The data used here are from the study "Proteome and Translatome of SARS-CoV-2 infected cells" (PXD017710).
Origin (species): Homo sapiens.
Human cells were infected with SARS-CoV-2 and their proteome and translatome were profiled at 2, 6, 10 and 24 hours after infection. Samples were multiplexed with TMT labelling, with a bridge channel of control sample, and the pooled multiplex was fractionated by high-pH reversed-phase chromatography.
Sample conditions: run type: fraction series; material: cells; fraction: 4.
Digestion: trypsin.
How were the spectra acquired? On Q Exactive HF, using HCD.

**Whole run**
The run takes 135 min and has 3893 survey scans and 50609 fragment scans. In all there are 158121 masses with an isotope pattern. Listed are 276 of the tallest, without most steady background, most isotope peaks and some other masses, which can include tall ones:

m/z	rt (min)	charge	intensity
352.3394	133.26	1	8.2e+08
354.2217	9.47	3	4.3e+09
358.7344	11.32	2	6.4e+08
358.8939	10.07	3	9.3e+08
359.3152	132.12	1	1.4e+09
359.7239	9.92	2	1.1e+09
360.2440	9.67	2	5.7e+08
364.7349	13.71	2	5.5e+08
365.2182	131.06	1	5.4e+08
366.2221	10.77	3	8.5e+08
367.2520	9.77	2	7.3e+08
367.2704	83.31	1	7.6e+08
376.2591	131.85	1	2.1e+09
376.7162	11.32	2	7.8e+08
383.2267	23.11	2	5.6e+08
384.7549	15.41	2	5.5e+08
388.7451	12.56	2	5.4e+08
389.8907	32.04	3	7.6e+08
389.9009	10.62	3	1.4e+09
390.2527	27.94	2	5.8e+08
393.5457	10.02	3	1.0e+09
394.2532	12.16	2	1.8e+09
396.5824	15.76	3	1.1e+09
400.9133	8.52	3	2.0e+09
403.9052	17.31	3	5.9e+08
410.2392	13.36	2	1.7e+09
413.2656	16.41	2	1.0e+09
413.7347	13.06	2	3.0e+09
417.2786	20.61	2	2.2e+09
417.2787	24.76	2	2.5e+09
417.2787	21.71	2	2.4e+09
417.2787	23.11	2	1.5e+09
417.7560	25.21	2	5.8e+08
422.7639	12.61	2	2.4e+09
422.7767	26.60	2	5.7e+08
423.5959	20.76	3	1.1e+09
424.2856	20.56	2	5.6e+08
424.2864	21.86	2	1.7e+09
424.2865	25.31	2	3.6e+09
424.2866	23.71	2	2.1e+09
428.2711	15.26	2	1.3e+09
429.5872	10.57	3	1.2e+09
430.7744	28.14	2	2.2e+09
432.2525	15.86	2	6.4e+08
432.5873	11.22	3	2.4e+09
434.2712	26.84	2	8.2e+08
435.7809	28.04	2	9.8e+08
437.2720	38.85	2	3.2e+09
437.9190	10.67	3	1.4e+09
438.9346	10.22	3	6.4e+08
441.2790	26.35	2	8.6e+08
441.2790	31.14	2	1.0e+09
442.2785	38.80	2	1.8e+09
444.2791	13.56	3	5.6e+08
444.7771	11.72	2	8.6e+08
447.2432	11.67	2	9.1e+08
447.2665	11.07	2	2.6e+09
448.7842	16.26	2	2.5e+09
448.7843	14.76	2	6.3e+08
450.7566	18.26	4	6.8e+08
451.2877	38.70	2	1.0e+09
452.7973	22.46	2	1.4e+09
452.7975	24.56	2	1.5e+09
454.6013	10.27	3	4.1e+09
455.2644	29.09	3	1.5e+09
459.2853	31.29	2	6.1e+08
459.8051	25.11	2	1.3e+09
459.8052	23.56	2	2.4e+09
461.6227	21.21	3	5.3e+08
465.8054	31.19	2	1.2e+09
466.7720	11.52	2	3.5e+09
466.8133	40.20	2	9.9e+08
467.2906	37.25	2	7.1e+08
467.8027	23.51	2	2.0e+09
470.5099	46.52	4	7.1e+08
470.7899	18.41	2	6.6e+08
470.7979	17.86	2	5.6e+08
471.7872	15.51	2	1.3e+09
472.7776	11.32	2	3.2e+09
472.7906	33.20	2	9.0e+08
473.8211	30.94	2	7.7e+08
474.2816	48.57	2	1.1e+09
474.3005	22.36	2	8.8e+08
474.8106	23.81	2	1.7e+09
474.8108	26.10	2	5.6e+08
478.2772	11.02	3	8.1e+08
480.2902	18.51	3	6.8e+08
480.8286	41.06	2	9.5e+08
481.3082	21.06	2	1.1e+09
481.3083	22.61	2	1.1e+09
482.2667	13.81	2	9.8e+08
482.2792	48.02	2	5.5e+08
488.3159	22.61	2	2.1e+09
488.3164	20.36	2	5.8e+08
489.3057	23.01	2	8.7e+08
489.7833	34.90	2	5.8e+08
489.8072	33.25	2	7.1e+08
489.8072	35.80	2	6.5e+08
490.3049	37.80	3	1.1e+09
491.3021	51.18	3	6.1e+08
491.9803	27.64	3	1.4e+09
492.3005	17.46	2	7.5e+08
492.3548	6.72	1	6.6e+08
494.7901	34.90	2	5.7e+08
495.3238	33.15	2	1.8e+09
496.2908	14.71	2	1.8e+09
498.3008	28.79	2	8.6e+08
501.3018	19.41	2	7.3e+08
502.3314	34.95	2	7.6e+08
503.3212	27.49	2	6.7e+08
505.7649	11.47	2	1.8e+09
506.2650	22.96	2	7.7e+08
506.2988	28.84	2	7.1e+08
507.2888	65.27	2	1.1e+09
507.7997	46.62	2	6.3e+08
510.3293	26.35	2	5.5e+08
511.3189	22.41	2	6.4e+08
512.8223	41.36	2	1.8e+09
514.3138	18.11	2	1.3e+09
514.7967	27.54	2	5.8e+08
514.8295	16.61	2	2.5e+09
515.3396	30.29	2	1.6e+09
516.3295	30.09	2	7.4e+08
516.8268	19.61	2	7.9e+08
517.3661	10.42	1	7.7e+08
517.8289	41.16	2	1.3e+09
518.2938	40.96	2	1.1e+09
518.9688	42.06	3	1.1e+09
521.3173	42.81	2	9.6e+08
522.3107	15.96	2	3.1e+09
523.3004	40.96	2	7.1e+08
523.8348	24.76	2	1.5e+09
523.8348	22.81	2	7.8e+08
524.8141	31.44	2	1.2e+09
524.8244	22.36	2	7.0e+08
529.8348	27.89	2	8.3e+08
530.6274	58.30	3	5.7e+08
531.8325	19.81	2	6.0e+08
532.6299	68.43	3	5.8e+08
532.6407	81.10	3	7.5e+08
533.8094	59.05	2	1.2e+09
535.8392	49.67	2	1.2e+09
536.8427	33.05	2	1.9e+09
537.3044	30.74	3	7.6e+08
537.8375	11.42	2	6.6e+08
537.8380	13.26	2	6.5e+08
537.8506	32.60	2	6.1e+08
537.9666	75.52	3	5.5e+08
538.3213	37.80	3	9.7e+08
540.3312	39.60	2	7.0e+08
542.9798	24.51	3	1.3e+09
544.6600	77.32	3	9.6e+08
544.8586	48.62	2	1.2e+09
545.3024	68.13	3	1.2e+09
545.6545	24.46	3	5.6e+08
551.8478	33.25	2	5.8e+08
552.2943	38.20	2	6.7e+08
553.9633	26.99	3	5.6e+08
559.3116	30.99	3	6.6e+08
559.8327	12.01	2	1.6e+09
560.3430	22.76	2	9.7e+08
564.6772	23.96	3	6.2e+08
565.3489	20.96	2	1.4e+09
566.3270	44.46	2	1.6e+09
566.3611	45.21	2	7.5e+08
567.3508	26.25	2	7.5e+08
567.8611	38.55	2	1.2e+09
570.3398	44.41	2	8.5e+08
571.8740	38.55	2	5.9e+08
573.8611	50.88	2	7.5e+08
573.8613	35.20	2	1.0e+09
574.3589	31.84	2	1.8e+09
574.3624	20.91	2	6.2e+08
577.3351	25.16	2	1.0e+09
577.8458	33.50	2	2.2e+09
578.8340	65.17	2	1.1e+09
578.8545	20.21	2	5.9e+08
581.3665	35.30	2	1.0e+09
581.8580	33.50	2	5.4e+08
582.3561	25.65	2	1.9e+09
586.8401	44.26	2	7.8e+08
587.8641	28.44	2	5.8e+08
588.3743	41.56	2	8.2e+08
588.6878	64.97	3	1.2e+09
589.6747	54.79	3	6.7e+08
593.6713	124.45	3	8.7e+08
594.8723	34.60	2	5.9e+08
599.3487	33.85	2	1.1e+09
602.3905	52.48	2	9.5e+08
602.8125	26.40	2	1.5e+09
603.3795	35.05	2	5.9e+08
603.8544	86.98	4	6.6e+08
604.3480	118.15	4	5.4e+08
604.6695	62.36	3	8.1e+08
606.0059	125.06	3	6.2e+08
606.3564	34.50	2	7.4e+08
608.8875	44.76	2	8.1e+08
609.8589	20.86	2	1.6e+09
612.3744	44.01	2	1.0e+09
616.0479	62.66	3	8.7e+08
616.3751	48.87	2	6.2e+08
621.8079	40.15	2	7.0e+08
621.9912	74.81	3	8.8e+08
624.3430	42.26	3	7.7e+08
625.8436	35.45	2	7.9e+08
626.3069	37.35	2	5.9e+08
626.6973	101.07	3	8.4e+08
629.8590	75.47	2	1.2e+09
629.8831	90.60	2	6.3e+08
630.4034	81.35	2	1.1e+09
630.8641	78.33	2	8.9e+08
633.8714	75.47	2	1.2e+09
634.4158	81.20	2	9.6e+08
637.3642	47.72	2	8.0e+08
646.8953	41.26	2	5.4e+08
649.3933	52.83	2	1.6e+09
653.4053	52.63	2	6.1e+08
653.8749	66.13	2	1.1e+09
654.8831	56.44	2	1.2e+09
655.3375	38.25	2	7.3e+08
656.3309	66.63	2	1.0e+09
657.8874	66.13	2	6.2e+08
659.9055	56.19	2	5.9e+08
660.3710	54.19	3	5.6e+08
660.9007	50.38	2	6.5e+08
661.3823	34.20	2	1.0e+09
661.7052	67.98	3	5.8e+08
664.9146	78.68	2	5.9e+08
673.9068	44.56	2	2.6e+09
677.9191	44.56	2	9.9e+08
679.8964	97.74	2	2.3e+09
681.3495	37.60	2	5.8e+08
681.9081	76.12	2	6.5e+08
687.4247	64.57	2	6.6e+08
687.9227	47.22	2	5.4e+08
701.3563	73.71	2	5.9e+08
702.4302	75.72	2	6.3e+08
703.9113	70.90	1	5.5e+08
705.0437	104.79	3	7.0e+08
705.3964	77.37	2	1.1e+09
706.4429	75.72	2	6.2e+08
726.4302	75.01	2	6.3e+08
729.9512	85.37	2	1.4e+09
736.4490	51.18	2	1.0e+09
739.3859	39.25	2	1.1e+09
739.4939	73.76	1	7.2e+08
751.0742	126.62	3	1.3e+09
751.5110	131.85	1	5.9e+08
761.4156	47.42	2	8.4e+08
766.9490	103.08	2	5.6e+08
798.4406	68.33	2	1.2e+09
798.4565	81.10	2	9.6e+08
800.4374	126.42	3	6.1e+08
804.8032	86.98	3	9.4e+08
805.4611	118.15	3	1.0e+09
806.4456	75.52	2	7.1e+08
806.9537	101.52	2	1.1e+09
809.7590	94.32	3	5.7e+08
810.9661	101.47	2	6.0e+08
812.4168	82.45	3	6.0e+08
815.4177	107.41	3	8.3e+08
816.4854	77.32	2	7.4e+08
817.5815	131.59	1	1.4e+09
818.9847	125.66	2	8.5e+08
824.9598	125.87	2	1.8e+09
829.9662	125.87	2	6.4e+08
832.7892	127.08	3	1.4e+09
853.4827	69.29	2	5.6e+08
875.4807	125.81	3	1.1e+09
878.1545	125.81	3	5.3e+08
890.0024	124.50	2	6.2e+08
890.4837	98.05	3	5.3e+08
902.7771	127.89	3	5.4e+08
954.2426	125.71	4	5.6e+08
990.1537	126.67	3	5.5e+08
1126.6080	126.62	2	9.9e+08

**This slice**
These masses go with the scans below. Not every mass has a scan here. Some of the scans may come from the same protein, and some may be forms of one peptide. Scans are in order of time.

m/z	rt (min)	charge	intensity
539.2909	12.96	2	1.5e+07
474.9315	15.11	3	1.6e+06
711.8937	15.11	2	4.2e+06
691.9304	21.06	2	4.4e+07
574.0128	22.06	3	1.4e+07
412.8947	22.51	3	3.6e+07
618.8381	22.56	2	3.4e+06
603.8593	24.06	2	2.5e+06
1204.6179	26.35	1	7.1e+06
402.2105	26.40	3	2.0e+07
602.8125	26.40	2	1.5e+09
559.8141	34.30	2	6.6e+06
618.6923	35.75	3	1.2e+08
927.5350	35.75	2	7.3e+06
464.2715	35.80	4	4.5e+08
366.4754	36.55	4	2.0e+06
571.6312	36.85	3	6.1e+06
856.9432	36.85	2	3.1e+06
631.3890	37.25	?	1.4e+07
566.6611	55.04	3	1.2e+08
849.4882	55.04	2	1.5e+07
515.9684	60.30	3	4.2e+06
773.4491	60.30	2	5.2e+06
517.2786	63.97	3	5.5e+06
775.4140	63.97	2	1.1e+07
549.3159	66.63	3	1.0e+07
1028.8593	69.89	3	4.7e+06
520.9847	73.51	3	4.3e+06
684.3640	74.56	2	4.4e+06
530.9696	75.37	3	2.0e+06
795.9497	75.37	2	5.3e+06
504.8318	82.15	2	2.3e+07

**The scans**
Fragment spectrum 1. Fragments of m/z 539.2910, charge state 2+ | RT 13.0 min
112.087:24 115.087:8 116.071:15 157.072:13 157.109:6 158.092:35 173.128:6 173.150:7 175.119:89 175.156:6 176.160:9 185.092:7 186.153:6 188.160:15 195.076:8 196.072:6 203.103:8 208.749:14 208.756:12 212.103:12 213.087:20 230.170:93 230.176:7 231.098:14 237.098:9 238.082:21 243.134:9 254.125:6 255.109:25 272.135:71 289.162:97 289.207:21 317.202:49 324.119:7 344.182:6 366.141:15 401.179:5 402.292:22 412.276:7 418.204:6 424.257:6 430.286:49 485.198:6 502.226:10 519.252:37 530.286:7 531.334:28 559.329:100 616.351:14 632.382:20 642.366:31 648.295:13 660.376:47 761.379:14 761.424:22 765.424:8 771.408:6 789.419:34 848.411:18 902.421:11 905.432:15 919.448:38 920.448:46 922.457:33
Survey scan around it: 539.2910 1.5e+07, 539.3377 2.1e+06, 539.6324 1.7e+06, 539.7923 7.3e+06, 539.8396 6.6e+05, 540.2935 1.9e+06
Candidates: {"[TMT6plex]-SLETENR": "99%"}
Assignments:
175.119 → y1
289.162 → y2
418.204 → y3
519.252 → y4
648.295 → y5
761.379 → y6
317.202 → b1
430.286 → b2
559.329 → b3
660.376 → b4
789.419 → b5
157.109 → y1-H2O
158.092 → y1-NH3
272.135 → y2-NH3
401.179 → y3-NH3
502.226 → y4-NH3
412.276 → b2-H2O
642.366 → b4-H2O
771.408 → b5-H2O
289.207 → a1
402.292 → a2
531.334 → a3
632.382 → a4
761.424 → a5
530.286 → p-H2O^2
203.103 → internal-ET-CO
213.087 → internal-ET-H2O
231.098 → internal-ET
243.134 → internal-LE
344.182 → internal-LET
112.087 → Imm-R-NH3
230.170 → intact tag

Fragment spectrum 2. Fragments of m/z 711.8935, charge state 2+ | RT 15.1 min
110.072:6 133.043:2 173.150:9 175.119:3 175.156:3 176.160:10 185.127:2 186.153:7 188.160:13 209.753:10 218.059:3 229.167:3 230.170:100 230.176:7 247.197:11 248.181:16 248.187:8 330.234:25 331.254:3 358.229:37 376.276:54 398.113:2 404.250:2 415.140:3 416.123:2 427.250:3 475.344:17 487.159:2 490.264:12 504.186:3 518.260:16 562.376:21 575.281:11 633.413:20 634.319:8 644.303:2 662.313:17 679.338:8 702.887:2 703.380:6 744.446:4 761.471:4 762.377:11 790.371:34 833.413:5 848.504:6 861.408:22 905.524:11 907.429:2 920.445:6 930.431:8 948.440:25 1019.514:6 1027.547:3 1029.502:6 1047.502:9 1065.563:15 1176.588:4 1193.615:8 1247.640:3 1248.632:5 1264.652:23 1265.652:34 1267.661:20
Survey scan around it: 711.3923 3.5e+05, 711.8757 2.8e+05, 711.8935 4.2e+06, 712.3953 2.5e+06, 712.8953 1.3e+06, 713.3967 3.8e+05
Candidates: {"[TMT6plex]-QC[Carbamidomethyl]GSQASVK[TMT6plex]": "99%"}
Assignments:
376.276 → y1
475.344 → y2
562.376 → y3
633.413 → y4
761.471 → y5
848.504 → y6
905.524 → y7
1065.563 → y8
358.229 → b1
518.260 → b2
575.281 → b3
662.313 → b4
790.371 → b5
861.408 → b6
948.440 → b7
1047.502 → b8
744.446 → y5-NH3
644.303 → b4-H2O
930.431 → b7-H2O
1029.502 → b8-H2O
330.234 → a1
490.264 → a2
634.319 → a4
762.377 → a5
833.413 → a6
920.445 → a7
1019.514 → a8
702.887 → p-H2O^2
703.380 → p-NH3^2
218.059 → internal-C[Carbamidomethyl]G
133.043 → Imm-C(cam)
230.170 → intact tag

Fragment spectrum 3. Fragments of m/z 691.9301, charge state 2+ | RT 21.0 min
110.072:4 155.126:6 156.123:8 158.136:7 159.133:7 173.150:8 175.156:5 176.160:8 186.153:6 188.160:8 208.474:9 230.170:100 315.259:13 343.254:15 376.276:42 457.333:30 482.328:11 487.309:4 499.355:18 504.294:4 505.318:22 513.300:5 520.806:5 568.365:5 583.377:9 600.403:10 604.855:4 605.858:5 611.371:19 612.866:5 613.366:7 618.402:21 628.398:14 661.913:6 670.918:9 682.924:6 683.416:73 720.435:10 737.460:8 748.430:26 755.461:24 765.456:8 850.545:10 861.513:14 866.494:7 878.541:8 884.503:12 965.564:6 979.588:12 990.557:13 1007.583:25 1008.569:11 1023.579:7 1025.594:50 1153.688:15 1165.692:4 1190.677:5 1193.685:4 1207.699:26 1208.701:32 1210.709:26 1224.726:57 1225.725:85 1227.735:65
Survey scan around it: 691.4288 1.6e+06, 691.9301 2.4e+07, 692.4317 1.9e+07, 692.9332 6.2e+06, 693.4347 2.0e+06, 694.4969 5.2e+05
Candidates: {"[TMT6plex]-IREHLEK[TMT6plex]": "50%", "[TMT6plex]-LREHIEK[TMT6plex]": "50%"}
The sequence fits with Ile and with Leu.
Assignments, taking the likeliest candidate:
376.276 → y1
505.318 → y2
618.402 → y3
755.461 → y4
884.503 → y5
520.806 → y6^2
343.254 → b1
499.355 → b2
628.398 → b3
765.456 → b4
878.541 → b5
1007.583 → b6
504.294 → b6^2
487.309 → y2-H2O
866.494 → y5-H2O
1023.579 → y6-NH3
482.328 → b2-NH3
611.371 → b3-NH3
748.430 → b4-NH3
861.513 → b5-NH3
990.557 → b6-NH3
315.259 → a1
600.403 → a3
737.460 → a4
850.545 → a5
979.588 → a6
682.924 → p-H2O^2
683.416 → p-NH3^2
110.072 → Imm-H
230.170 → intact tag

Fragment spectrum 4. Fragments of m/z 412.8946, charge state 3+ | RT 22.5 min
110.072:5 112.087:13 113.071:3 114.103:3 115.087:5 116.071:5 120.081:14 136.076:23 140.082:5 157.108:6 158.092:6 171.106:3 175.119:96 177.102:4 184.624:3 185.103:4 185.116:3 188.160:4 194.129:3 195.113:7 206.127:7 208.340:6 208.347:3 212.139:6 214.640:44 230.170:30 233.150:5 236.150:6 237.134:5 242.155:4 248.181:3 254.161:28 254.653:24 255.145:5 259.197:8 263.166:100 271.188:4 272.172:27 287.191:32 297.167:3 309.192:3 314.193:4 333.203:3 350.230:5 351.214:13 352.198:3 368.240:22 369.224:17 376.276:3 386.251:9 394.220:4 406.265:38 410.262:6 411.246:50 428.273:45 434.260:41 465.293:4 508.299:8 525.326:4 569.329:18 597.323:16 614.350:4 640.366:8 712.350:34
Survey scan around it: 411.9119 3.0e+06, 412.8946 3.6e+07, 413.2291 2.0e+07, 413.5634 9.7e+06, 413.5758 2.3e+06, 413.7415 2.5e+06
Candidates: {"[TMT6plex]-GFYDPPRR": "99%"}
Assignments:
175.119 → y1
428.273 → y3
214.640 → y3^2
525.326 → y4
263.166 → y4^2
287.191 → b1
434.260 → b2
597.323 → b3
712.350 → b4
157.108 → y1-H2O
158.092 → y1-NH3
314.193 → y2-NH3
410.262 → y3-H2O
411.246 → y3-NH3
206.127 → y3-NH3^2
508.299 → y4-NH3
254.653 → y4-NH3^2
259.197 → a1
406.265 → a2
569.329 → a3
195.113 → internal-PP
254.161 → internal-PR
351.214 → internal-PPR
112.087 → Imm-R-NH3
120.081 → Imm-F
136.076 → Imm-Y
230.170 → intact tag

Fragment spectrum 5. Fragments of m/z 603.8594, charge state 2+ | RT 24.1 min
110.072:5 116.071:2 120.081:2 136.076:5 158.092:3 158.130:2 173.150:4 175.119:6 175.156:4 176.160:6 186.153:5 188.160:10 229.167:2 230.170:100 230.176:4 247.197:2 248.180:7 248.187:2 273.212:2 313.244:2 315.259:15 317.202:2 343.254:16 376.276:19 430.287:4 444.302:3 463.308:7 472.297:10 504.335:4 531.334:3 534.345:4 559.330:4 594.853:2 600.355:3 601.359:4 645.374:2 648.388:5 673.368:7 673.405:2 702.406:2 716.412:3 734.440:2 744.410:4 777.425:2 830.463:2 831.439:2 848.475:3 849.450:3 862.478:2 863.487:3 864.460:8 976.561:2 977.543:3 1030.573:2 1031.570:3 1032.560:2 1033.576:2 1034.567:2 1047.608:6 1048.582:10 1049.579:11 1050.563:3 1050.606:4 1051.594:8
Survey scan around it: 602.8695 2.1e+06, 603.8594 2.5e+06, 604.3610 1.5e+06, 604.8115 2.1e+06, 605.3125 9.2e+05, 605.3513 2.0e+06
Candidates: {"[TMT6plex]-LSENASK[TMT6plex]": "99%"}
Assignments:
376.276 → y1
463.308 → y2
534.345 → y3
648.388 → y4
777.425 → y5
864.460 → y6
343.254 → b1
430.287 → b2
559.330 → b3
673.368 → b4
744.410 → b5
831.439 → b6
315.259 → a1
531.334 → a3
645.374 → a4
716.412 → a5
594.853 → p-H2O^2
230.170 → intact tag

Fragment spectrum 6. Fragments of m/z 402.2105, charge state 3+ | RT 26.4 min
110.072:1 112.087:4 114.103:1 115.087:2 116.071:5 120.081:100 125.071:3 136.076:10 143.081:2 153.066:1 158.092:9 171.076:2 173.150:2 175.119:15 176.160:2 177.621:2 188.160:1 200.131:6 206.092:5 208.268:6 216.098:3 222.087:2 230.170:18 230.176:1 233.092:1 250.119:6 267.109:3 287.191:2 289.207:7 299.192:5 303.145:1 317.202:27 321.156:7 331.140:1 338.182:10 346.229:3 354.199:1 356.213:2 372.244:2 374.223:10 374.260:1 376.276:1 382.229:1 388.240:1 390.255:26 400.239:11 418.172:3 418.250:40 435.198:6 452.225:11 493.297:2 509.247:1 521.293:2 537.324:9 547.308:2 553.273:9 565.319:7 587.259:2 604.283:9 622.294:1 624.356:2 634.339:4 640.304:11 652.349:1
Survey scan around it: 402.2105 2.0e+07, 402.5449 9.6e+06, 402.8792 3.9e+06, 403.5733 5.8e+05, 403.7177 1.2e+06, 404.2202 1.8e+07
Candidates: {"[TMT6plex]-STFSTNYR": "99%"}
Assignments:
175.119 → y1
338.182 → y2
452.225 → y3
553.273 → y4
640.304 → y5
317.202 → b1
418.250 → b2
565.319 → b3
652.349 → b4
158.092 → y1-NH3
321.156 → y2-NH3
435.198 → y3-NH3
622.294 → y5-H2O
400.239 → b2-H2O
547.308 → b3-H2O
634.339 → b4-H2O
289.207 → a1
390.255 → a2
537.324 → a3
624.356 → a4
216.098 → internal-TN
112.087 → Imm-R-NH3
120.081 → Imm-F
136.076 → Imm-Y
230.170 → intact tag

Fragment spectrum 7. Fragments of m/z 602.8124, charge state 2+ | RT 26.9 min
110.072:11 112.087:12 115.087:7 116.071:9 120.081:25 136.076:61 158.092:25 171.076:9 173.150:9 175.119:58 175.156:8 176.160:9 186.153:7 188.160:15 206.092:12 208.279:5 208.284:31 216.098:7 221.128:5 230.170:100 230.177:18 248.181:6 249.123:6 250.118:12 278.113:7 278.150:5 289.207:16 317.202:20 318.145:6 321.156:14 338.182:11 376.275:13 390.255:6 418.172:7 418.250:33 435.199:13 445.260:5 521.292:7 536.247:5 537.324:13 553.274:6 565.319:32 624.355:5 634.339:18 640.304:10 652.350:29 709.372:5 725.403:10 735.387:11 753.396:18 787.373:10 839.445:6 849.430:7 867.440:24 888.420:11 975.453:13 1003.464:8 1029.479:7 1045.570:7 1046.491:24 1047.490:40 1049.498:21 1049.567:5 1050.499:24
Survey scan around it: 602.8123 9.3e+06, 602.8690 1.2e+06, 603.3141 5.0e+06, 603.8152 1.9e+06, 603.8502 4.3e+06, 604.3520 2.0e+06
Same neutral mass as scan 6, at another charge. Shared peaks include that scan's b1, b2, b3, b4, y1, y2, y4 and y5.
Candidates: {"[TMT6plex]-STFSTNYR": "99%"}
Assignments:
175.119 → y1
338.182 → y2
553.274 → y4
640.304 → y5
787.373 → y6
888.420 → y7
317.202 → b1
418.250 → b2
565.319 → b3
652.350 → b4
753.396 → b5
867.440 → b6
158.092 → y1-NH3
321.156 → y2-NH3
435.199 → y3-NH3
536.247 → y4-NH3
634.339 → b4-H2O
735.387 → b5-H2O
849.430 → b6-H2O
289.207 → a1
390.255 → a2
537.324 → a3
624.355 → a4
725.403 → a5
839.445 → a6
216.098 → internal-TN
221.128 → internal-TF-CO
249.123 → internal-TF
250.118 → internal-NY-CO
278.113 → internal-NY
112.087 → Imm-R-NH3
120.081 → Imm-F
136.076 → Imm-Y
230.170 → intact tag

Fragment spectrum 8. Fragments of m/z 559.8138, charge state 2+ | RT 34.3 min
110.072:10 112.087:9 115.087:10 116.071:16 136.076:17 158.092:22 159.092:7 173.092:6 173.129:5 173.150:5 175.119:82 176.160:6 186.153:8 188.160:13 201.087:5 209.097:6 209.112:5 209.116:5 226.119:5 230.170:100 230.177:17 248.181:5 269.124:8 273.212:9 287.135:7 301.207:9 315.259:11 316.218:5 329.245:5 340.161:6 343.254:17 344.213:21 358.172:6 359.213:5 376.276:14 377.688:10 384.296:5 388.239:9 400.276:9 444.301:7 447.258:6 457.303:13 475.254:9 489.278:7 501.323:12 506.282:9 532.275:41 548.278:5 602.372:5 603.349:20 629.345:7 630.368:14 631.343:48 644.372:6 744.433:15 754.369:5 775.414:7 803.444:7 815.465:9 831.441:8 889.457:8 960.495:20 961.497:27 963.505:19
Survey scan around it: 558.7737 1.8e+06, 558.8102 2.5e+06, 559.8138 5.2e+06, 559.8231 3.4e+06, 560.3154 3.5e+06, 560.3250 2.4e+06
Candidates: {"[TMT6plex]-NMGVIAER": "99%"}
Assignments:
175.119 → y1
644.372 → y6
775.414 → y7
344.213 → b1
475.254 → b2
532.275 → b3
631.343 → b4
744.433 → b5
815.465 → b6
158.092 → y1-NH3
287.135 → y2-NH3
358.172 → y3-NH3
316.218 → a1
447.258 → a2
603.349 → a4
112.087 → Imm-R-NH3
230.170 → intact tag
Likely interfering peptide: [TMT6plex]-ASLENSLR, 2+, precursor 559.82. Ions: b2 388.239, y4 489.278, b3 501.323, b4 630.368, b6 831.441

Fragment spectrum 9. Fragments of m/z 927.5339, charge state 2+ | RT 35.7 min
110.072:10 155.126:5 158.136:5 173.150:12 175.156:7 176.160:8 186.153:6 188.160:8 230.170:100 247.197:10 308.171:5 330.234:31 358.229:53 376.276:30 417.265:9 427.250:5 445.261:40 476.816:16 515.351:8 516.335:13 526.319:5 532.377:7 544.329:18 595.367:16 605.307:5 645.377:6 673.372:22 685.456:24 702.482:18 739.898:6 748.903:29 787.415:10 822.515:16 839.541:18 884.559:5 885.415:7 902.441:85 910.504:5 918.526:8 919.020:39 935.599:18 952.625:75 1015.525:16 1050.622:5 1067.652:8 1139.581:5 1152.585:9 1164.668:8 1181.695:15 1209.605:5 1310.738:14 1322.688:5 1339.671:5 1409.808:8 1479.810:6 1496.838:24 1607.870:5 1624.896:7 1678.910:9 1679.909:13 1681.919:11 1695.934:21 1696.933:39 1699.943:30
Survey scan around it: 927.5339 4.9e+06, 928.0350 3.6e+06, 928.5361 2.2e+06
Candidates: {"[TMT6plex]-QSVENDIHGLRK[TMT6plex]": "99%"}
Assignments:
376.276 → y1
532.377 → y2
702.482 → y4
839.541 → y5
952.625 → y6
476.816 → y6^2
1067.652 → y7
1181.695 → y8
1310.738 → y9
1409.808 → y10
1496.838 → y11
358.229 → b1
445.261 → b2
544.329 → b3
673.372 → b4
787.415 → b5
902.441 → b6
1015.525 → b7
1152.585 → b8
1209.605 → b9
605.307 → b9^2
1322.688 → b10
739.898 → b11^2
515.351 → y2-NH3
685.456 → y4-NH3
822.515 → y5-NH3
935.599 → y6-NH3
1050.622 → y7-NH3
1164.668 → y8-NH3
1479.810 → y11-NH3
427.250 → b2-H2O
526.319 → b3-H2O
885.415 → b6-NH3
330.234 → a1
417.265 → a2
516.335 → a3
645.377 → a4
918.526 → p-H2O^2
919.020 → p-NH3^2
308.171 → internal-IHG
110.072 → Imm-H
230.170 → intact tag

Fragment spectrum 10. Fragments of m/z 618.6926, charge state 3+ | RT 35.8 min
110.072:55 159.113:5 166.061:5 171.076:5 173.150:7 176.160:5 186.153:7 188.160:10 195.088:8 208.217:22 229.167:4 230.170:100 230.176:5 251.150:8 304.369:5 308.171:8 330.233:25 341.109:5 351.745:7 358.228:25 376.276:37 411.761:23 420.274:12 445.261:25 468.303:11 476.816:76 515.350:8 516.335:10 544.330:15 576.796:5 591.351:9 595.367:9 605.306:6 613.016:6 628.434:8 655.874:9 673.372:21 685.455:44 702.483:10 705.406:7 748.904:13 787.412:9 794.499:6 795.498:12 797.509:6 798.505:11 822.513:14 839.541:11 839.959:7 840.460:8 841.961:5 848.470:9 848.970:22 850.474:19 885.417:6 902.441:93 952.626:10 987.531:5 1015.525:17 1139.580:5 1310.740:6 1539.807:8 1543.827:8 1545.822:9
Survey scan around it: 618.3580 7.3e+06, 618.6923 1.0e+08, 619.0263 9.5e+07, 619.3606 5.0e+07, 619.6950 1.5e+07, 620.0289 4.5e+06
Same neutral mass as scan 9, in a different charge state and at about the same time. Shared peaks include that scan's b7, b9^2, y1, y4, y5, y6, y6^2 and y9.
Candidates: {"[TMT6plex]-QSVENDIHGLRK[TMT6plex]": "99%"}
Assignments:
376.276 → y1
702.483 → y4
351.745 → y4^2
839.541 → y5
420.274 → y5^2
952.626 → y6
476.816 → y6^2
591.351 → y8^2
1310.740 → y9
655.874 → y9^2
705.406 → y10^2
358.228 → b1
445.261 → b2
544.330 → b3
673.372 → b4
787.412 → b5
902.441 → b6
1015.525 → b7
576.796 → b8^2
605.306 → b9^2
515.350 → y2-NH3
628.434 → y3-NH3
685.455 → y4-NH3
822.513 → y5-NH3
411.761 → y5-NH3^2
468.303 → y6-NH3^2
885.417 → b6-NH3
330.233 → a1
516.335 → a3
987.531 → a7
613.016 → p-NH3^3
195.088 → internal-HG
251.150 → internal-IH
308.171 → internal-IHG
110.072 → Imm-H
230.170 → intact tag

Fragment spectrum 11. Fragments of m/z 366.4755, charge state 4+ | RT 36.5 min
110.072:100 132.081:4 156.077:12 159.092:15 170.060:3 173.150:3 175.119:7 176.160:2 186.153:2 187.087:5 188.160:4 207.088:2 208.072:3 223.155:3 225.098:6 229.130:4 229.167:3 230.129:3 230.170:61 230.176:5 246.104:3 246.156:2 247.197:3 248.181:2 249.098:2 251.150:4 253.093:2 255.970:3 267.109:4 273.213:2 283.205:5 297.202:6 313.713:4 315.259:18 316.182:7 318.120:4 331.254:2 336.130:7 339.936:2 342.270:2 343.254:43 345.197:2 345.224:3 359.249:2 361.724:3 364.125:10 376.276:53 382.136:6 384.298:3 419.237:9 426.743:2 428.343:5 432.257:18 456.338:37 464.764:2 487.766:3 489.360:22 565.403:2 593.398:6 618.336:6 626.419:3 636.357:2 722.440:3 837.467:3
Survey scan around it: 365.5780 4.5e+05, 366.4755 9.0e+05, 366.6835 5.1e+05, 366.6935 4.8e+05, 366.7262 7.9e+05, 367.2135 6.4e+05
Candidates: {"[TMT6plex]-LLHEN[Deamidated]HLK[TMT6plex]": "99%"}
Assignments:
376.276 → y1
489.360 → y2
626.419 → y3
313.713 → y3^2
343.254 → b1
456.338 → b2
593.398 → b3
297.202 → b3^2
722.440 → b4
361.724 → b4^2
837.467 → b5
419.237 → b5^2
487.766 → b6^2
359.249 → y1-NH3
426.743 → y5-H2O^2
315.259 → a1
428.343 → a2
565.403 → a3
223.155 → internal-LH-CO
225.098 → internal-N[Deamidated]H-CO
249.098 → internal-HE-H2O
251.150 → internal-LH
253.093 → internal-N[Deamidated]H
267.109 → internal-HE
364.125 → internal-HEN[Deamidated]-H2O
382.136 → internal-HEN[Deamidated]
110.072 → Imm-H
230.170 → intact tag

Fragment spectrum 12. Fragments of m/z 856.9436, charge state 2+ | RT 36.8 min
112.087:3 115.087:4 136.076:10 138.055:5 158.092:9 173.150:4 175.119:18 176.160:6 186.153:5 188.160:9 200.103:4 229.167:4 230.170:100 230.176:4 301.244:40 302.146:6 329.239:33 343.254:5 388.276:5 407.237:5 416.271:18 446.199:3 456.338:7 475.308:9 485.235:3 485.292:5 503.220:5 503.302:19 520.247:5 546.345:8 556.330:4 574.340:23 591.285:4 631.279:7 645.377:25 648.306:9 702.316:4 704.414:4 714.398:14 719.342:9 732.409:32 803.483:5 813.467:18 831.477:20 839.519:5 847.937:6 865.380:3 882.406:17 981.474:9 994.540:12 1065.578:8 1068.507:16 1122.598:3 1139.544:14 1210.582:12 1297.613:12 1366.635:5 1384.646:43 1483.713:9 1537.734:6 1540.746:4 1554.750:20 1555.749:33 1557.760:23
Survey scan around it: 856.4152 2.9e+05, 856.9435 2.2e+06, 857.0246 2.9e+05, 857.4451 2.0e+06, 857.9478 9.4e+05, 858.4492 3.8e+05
Candidates: {"[TMT6plex]-VSSAASVYAGAGGSGSR": "99%"}
Assignments:
175.119 → y1
520.247 → y6
591.285 → y7
648.306 → y8
719.342 → y9
882.406 → y10
981.474 → y11
1068.507 → y12
1139.544 → y13
1210.582 → y14
1297.613 → y15
1384.646 → y16
329.239 → b1
416.271 → b2
503.302 → b3
574.340 → b4
645.377 → b5
732.409 → b6
831.477 → b7
994.540 → b8
1065.578 → b9
1122.598 → b10
158.092 → y1-NH3
302.146 → y3-NH3
446.199 → y5-NH3
503.220 → y6-NH3
631.279 → y8-NH3
702.316 → y9-NH3
865.380 → y10-NH3
1366.635 → y16-H2O
485.292 → b3-H2O
556.330 → b4-H2O
714.398 → b6-H2O
813.467 → b7-H2O
301.244 → a1
388.276 → a2
475.308 → a3
546.345 → a4
704.414 → a6
803.483 → a7
847.937 → p-H2O^2
200.103 → internal-AGA
112.087 → Imm-R-NH3
136.076 → Imm-Y
230.170 → intact tag

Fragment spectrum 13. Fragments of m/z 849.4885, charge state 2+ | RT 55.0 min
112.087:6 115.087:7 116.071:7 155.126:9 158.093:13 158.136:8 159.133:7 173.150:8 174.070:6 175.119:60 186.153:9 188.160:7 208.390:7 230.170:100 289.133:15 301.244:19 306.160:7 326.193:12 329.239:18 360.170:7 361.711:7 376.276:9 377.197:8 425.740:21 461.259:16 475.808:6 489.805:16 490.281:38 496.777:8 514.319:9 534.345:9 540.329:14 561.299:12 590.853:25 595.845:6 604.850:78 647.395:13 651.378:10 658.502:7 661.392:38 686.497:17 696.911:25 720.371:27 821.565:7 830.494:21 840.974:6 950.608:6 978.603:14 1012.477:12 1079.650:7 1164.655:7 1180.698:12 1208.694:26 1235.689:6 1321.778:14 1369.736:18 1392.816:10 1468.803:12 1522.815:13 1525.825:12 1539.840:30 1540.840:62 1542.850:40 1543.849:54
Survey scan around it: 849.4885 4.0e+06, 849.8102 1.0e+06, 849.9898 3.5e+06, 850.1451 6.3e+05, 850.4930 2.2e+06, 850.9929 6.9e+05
Candidates: {"[TMT6plex]-VK[TMT6plex]YETELAMR": "99%"}
Assignments:
175.119 → y1
306.160 → y2
377.197 → y3
490.281 → y4
720.371 → y6
1012.477 → y8
1369.736 → y9
329.239 → b1
686.497 → b2
978.603 → b4
1079.650 → b5
540.329 → b5^2
1208.694 → b6
604.850 → b6^2
1321.778 → b7
661.392 → b7^2
1392.816 → b8
696.911 → b8^2
158.093 → y1-NH3
289.133 → y2-NH3
360.170 → y3-NH3
595.845 → b6-H2O^2
301.244 → a1
658.502 → a2
821.565 → a3
950.608 → a4
1180.698 → a6
840.974 → p-NH3^2
112.087 → Imm-R-NH3
230.170 → intact tag

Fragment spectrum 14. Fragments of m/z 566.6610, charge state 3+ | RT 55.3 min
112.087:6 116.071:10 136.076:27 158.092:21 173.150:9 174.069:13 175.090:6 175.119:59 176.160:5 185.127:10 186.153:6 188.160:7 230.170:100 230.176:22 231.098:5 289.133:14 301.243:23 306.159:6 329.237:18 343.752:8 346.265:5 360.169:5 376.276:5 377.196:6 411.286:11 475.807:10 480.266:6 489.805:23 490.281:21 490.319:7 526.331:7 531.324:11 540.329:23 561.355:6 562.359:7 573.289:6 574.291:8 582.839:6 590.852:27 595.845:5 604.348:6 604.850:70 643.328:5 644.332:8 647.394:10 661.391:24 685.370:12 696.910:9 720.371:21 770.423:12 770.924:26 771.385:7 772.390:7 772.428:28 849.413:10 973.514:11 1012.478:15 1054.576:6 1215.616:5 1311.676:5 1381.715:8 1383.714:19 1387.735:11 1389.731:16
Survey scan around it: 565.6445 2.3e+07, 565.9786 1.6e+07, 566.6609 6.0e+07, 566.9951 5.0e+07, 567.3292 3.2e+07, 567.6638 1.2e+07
The same neutral mass as scan 13, in a different charge state and at about the same time. Recurring here: that scan's b7^2, b8^2, y1, y2, y3, y4, y6 and y8.
Candidates: {"[TMT6plex]-VK[TMT6plex]YETELAMR": "99%"}
Assignments:
175.119 → y1
306.159 → y2
377.196 → y3
490.281 → y4
720.371 → y6
849.413 → y7
1012.478 → y8
685.370 → y9^2
329.237 → b1
343.752 → b2^2
489.805 → b4^2
540.329 → b5^2
604.850 → b6^2
661.391 → b7^2
696.910 → b8^2
158.092 → y1-NH3
289.133 → y2-NH3
360.169 → y3-NH3
531.324 → b5-H2O^2
595.845 → b6-H2O^2
301.243 → a1
185.127 → internal-LA
231.098 → internal-ET
112.087 → Imm-R-NH3
136.076 → Imm-Y
230.170 → intact tag

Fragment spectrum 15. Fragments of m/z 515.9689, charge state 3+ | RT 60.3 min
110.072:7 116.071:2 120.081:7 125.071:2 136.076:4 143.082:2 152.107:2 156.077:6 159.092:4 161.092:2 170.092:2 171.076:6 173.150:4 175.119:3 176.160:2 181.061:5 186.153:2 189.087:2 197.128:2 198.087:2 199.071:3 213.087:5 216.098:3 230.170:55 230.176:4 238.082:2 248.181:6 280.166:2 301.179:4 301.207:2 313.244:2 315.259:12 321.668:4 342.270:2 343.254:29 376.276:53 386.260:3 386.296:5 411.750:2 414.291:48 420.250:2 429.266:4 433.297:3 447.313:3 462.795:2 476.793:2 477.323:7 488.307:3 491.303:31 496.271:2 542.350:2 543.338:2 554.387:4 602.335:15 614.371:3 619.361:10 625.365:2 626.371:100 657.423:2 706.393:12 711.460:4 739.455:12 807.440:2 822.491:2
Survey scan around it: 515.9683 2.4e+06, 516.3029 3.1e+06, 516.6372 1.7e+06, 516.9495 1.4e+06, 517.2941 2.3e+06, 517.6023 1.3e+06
Candidates: {"[TMT6plex]-IAPDLTSQDK[TMT6plex]": "99%"}
Assignments:
376.276 → y1
491.303 → y2
619.361 → y3
706.393 → y4
807.440 → y5
343.254 → b1
414.291 → b2
626.371 → b4
739.455 → b5
301.179 → y3-H2O^2
822.491 → b6-H2O
315.259 → a1
386.296 → a2
711.460 → a5
161.092 → internal-TS-CO
171.076 → internal-TS-H2O
189.087 → internal-TS
198.087 → internal-SQ-H2O
213.087 → internal-PD
216.098 → internal-SQ
230.170 → intact tag

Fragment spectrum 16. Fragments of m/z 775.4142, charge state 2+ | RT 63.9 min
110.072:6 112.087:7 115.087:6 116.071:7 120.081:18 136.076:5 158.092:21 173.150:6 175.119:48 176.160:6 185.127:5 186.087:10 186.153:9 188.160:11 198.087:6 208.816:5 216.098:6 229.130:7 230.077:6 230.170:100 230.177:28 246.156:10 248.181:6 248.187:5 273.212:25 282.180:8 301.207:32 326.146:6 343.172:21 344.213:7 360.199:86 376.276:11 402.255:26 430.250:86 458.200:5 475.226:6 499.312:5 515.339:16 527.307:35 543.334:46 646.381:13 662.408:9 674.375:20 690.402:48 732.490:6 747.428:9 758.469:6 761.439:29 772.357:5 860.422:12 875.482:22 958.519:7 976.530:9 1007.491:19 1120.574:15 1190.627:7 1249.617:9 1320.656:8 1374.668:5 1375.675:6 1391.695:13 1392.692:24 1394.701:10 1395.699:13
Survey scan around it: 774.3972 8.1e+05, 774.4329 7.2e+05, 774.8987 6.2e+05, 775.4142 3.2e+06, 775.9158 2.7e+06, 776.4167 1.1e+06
Candidates: {"[TMT6plex]-AQ[Deamidated]IFANTVDNAR": "99%"}
Assignments:
175.119 → y1
246.156 → y2
360.199 → y3
475.226 → y4
860.422 → y8
1007.491 → y9
1120.574 → y10
1249.617 → y11
301.207 → b1
430.250 → b2
543.334 → b3
690.402 → b4
761.439 → b5
875.482 → b6
976.530 → b7
1190.627 → b9
158.092 → y1-NH3
229.130 → y2-NH3
343.172 → y3-NH3
458.200 → y4-NH3
772.357 → y7-NH3
958.519 → b7-H2O
273.212 → a1
402.255 → a2
515.339 → a3
662.408 → a4
186.087 → internal-AN
198.087 → internal-NT-H2O
216.098 → internal-NT
230.077 → internal-DN
112.087 → Imm-R-NH3
120.081 → Imm-F
230.170 → intact tag

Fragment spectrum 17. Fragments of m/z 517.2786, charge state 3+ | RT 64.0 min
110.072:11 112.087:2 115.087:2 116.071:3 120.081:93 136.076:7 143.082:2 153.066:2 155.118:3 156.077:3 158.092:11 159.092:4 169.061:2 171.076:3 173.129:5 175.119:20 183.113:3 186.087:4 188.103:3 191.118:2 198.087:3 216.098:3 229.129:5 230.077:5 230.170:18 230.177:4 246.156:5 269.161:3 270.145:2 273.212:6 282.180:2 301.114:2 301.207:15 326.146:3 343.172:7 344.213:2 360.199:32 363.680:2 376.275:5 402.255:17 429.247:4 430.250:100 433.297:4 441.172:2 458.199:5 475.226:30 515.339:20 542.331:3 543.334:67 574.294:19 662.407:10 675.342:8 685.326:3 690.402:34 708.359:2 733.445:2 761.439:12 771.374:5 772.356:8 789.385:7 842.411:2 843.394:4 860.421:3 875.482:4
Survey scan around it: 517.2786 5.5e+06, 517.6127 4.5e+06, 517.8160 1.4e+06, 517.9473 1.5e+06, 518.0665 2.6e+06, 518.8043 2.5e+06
Same neutral mass as scan 16, at another charge and at about the same time. Recurring here: that scan's b4, b5, b6, y1, y2, y3, y4 and y8.
Candidates: {"[TMT6plex]-AQ[Deamidated]IFANTVDNAR": "99%"}
Assignments:
175.119 → y1
246.156 → y2
360.199 → y3
475.226 → y4
574.294 → y5
675.342 → y6
789.385 → y7
860.421 → y8
301.207 → b1
430.250 → b2
543.334 → b3
690.402 → b4
761.439 → b5
875.482 → b6
158.092 → y1-NH3
229.129 → y2-NH3
343.172 → y3-NH3
458.199 → y4-NH3
771.374 → y7-H2O
772.356 → y7-NH3
842.411 → y8-H2O
843.394 → y8-NH3
273.212 → a1
402.255 → a2
515.339 → a3
662.407 → a4
733.445 → a5
186.087 → internal-AN
188.103 → internal-NT-CO
198.087 → internal-NT-H2O
216.098 → internal-NT
230.077 → internal-DN
301.114 → internal-DNA
112.087 → Imm-R-NH3
120.081 → Imm-F
230.170 → intact tag

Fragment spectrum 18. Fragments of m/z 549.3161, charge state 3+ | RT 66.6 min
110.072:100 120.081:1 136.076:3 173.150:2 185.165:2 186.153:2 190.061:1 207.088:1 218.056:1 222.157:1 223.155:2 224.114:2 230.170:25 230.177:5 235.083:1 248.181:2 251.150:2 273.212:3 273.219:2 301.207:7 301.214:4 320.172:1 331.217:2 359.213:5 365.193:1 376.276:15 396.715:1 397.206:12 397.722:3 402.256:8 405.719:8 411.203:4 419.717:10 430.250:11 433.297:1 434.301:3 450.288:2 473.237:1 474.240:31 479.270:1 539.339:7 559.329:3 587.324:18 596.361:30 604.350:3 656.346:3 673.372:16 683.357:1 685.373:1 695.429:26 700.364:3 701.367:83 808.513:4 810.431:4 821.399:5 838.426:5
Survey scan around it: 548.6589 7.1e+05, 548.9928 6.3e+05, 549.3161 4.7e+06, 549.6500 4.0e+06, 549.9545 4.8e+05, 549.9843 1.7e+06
Candidates: {"[TMT6plex]-EDLNHLVGYK[TMT6plex]": "99%"}
Assignments:
376.276 → y1
539.339 → y2
596.361 → y3
695.429 → y4
808.513 → y5
359.213 → b1
474.240 → b2
587.324 → b3
701.367 → b4
838.426 → b5
419.717 → b5^2
683.357 → b4-H2O
821.399 → b5-NH3
411.203 → b5-NH3^2
331.217 → a1
559.329 → a3
673.372 → a4
810.431 → a5
223.155 → internal-HL-CO
251.150 → internal-HL
365.193 → internal-LNH
110.072 → Imm-H
136.076 → Imm-Y
230.170 → intact tag

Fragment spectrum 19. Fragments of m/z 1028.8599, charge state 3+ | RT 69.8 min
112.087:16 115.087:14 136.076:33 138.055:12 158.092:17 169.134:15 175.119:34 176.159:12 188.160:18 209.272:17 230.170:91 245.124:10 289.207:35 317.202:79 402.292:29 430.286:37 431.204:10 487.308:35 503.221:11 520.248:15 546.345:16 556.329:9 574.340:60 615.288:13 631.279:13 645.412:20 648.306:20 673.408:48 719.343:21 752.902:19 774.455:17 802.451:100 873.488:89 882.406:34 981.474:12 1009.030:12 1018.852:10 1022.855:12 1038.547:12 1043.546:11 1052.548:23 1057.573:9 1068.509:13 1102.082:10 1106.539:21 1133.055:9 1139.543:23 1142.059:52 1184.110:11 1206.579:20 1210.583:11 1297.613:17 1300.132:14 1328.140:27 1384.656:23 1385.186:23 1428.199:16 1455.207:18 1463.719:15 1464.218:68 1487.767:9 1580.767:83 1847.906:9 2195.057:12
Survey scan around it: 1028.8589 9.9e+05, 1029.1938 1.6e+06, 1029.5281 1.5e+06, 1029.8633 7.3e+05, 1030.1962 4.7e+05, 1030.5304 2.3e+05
Compared with scan 12, this peptide measures about 1371.69 Da heavier. The peaks in common include scan 12's y9, y10, y11, y12, y13, y14, y15 and y16.
Candidates: {"[TMT6plex]-SLGSVQ[Deamidated]APSYGARPVSSAASVYAGAGGSGSR": "99%"}
Assignments:
175.119 → y1
520.248 → y6
648.306 → y8
719.343 → y9
882.406 → y10
981.474 → y11
1068.509 → y12
1139.543 → y13
1210.583 → y14
1297.613 → y15
1384.656 → y16
1580.767 → y18
1106.539 → y24^2
1142.059 → y25^2
1206.579 → y26^2
1328.140 → y29^2
317.202 → b1
430.286 → b2
487.308 → b3
574.340 → b4
673.408 → b5
802.451 → b6
873.488 → b7
1057.573 → b9
752.902 → b13^2
1009.030 → b19^2
1052.548 → b20^2
1102.082 → b21^2
158.092 → y1-NH3
245.124 → y2-NH3
503.221 → y6-NH3
631.279 → y8-NH3
1847.906 → y21-NH3
2195.057 → y24-NH3
1133.055 → y25-H2O^2
556.329 → b4-H2O
1487.767 → b13-NH3
1043.546 → b20-H2O^2
289.207 → a1
402.292 → a2
546.345 → a4
645.412 → a5
774.455 → a6
1022.855 → p-H2O^3
112.087 → Imm-R-NH3
136.076 → Imm-Y
230.170 → intact tag

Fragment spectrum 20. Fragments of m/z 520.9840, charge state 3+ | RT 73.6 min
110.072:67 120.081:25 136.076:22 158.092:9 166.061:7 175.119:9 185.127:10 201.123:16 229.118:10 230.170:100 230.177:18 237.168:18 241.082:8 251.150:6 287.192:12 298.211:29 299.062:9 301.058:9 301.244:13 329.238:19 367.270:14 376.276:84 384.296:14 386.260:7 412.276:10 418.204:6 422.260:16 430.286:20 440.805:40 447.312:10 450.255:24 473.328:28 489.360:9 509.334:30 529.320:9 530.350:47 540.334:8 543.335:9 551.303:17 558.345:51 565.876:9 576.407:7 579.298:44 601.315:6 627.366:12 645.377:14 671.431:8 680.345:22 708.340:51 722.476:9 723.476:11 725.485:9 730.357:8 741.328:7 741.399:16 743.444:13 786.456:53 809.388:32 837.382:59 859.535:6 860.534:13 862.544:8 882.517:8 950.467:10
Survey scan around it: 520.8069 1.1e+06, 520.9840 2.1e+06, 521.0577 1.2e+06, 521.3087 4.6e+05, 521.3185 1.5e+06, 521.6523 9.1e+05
Candidates: none found

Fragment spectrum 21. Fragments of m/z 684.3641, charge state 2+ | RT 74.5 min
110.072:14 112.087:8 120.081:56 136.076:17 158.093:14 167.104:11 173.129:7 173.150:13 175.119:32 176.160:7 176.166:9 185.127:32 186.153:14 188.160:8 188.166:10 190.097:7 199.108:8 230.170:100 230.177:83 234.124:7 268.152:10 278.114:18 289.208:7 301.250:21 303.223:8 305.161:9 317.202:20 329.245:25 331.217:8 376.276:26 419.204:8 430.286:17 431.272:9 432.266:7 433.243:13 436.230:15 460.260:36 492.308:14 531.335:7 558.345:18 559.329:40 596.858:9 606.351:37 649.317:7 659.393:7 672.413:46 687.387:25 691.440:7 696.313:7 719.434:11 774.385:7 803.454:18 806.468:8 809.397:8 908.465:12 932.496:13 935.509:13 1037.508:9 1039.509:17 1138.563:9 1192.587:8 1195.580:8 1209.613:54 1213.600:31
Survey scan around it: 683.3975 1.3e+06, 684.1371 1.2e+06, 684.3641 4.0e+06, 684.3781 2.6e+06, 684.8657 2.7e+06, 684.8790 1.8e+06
Candidates: {"[TMT6plex]-TEVLMENFR": "99%"}
Assignments:
175.119 → y1
436.230 → y3
696.313 → y5
809.397 → y6
908.465 → y7
1037.508 → y8
331.217 → b1
460.260 → b2
559.329 → b3
672.413 → b4
803.454 → b5
932.496 → b6
158.093 → y1-NH3
305.161 → y2-NH3
419.204 → y3-NH3
303.223 → a1
432.266 → a2
531.335 → a3
112.087 → Imm-R-NH3
120.081 → Imm-F
230.170 → intact tag

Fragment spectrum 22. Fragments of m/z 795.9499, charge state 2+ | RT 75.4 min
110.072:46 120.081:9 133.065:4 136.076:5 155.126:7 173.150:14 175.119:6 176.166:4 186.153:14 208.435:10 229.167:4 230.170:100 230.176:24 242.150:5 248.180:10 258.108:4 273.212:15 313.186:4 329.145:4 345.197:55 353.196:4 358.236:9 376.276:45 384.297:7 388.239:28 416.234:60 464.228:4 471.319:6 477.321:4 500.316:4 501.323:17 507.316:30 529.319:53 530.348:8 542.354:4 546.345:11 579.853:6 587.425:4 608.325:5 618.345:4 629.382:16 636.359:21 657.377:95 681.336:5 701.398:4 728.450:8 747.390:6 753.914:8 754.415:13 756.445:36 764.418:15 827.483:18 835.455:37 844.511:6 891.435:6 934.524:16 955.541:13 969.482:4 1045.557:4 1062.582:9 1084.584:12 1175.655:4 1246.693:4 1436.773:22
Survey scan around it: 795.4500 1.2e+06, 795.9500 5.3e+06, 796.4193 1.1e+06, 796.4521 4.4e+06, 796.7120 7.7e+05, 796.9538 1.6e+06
Candidates: {"[TMT6plex]-DALQVAQEMK[TMT6plex]": "99%"}
Assignments:
376.276 → y1
507.316 → y2
636.359 → y3
764.418 → y4
835.455 → y5
934.524 → y6
1062.582 → y7
1175.655 → y8
1246.693 → y9
345.197 → b1
416.234 → b2
529.319 → b3
657.377 → b4
756.445 → b5
827.483 → b6
955.541 → b7
1084.584 → b8
618.345 → y3-H2O
747.390 → y4-NH3
1045.557 → y7-NH3
388.239 → a2
501.323 → a3
629.382 → a4
728.450 → a5
242.150 → internal-LQ
258.108 → internal-QE
313.186 → internal-ALQ
329.145 → internal-AQE
230.170 → intact tag

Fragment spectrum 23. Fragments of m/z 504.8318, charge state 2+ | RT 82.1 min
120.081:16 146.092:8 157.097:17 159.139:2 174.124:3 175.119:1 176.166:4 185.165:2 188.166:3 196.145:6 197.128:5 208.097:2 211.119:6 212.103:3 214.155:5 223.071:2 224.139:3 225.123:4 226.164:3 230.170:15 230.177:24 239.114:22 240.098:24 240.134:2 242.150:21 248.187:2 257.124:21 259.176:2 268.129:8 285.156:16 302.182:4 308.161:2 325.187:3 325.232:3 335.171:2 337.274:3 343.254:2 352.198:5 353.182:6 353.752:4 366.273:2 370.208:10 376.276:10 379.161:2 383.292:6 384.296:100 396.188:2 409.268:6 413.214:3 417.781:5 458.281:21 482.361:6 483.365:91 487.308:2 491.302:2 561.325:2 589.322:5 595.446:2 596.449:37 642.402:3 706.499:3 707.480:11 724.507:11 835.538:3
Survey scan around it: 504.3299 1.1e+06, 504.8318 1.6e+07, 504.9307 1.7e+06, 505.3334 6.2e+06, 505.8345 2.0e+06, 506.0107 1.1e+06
Candidates: unassigned

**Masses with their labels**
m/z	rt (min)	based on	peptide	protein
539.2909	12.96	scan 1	[TMT6plex]-SLETENR	KRT18 (or a close relative)
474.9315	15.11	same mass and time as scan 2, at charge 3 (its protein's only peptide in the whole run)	[TMT6plex]-QC[Carbamidomethyl]GSQASVK[TMT6plex]	COG2 (rests on one peptide)
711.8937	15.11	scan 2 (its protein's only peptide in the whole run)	[TMT6plex]-QC[Carbamidomethyl]GSQASVK[TMT6plex]	COG2 (rests on one peptide)
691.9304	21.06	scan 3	[TMT6plex]-IREHLEK[TMT6plex] (I or L uncertain)	KRT18 (or a close relative)
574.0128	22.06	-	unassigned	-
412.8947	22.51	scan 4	[TMT6plex]-GFYDPPRR	HNRNPH3
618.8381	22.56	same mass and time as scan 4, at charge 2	[TMT6plex]-GFYDPPRR	HNRNPH3
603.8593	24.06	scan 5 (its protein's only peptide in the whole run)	[TMT6plex]-LSENASK[TMT6plex]	PHF2 (rests on one peptide)
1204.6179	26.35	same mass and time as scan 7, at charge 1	[TMT6plex]-STFSTNYR	KRT18 (or a close relative)
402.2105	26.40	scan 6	[TMT6plex]-STFSTNYR	KRT18 (or a close relative)
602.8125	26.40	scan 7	[TMT6plex]-STFSTNYR	KRT18 (or a close relative)
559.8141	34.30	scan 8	[TMT6plex]-NMGVIAER	ANO6
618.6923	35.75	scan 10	[TMT6plex]-QSVENDIHGLRK[TMT6plex]	KRT18 (or a close relative)
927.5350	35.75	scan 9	[TMT6plex]-QSVENDIHGLRK[TMT6plex]	KRT18 (or a close relative)
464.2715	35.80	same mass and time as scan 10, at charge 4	[TMT6plex]-QSVENDIHGLRK[TMT6plex]	KRT18 (or a close relative)
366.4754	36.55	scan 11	[TMT6plex]-LLHEN[Deamidated]HLK[TMT6plex]	ANO6
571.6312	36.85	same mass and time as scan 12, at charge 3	[TMT6plex]-VSSAASVYAGAGGSGSR	KRT18 (or a close relative)
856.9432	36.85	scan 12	[TMT6plex]-VSSAASVYAGAGGSGSR	KRT18 (or a close relative)
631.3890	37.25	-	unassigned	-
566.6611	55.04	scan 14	[TMT6plex]-VK[TMT6plex]YETELAMR	KRT18 (or a close relative)
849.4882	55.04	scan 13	[TMT6plex]-VK[TMT6plex]YETELAMR	KRT18 (or a close relative)
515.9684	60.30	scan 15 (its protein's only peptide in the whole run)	[TMT6plex]-IAPDLTSQDK[TMT6plex]	DHODH (rests on one peptide)
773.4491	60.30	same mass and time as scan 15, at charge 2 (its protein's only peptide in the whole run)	[TMT6plex]-IAPDLTSQDK[TMT6plex]	DHODH (rests on one peptide)
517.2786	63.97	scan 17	[TMT6plex]-AQ[Deamidated]IFANTVDNAR	KRT18 (or a close relative)
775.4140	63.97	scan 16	[TMT6plex]-AQ[Deamidated]IFANTVDNAR	KRT18 (or a close relative)
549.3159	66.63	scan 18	[TMT6plex]-EDLNHLVGYK[TMT6plex]	NUDT15
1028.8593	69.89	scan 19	[TMT6plex]-SLGSVQ[Deamidated]APSYGARPVSSAASVYAGAGGSGSR	KRT18 (or a close relative)
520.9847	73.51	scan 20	unassigned	-
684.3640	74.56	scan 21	[TMT6plex]-TEVLMENFR	RUVBL1
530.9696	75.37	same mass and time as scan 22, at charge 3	[TMT6plex]-DALQVAQEMK[TMT6plex]	RAB34
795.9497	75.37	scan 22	[TMT6plex]-DALQVAQEMK[TMT6plex]	RAB34
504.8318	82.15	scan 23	unassigned	-

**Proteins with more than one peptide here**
- Scans 1, 3, 6, 7, 9, 10, 12, 13, 14, 16, 17 and 19: 8 peptides of Keratin, type I cytoskeletal 18 (KRT18, P05783). These scans cover residues 7-45, 100-106, 112-118, 138-149 and 166-187 of its 430 residues. 1 of the peptides could also come from a close relative.
- Scans 8 and 11: 2 peptides of Anoctamin-6 (ANO6, Q4KMQ2). These scans cover residues 877-884 and 889-896 of its 910 residues.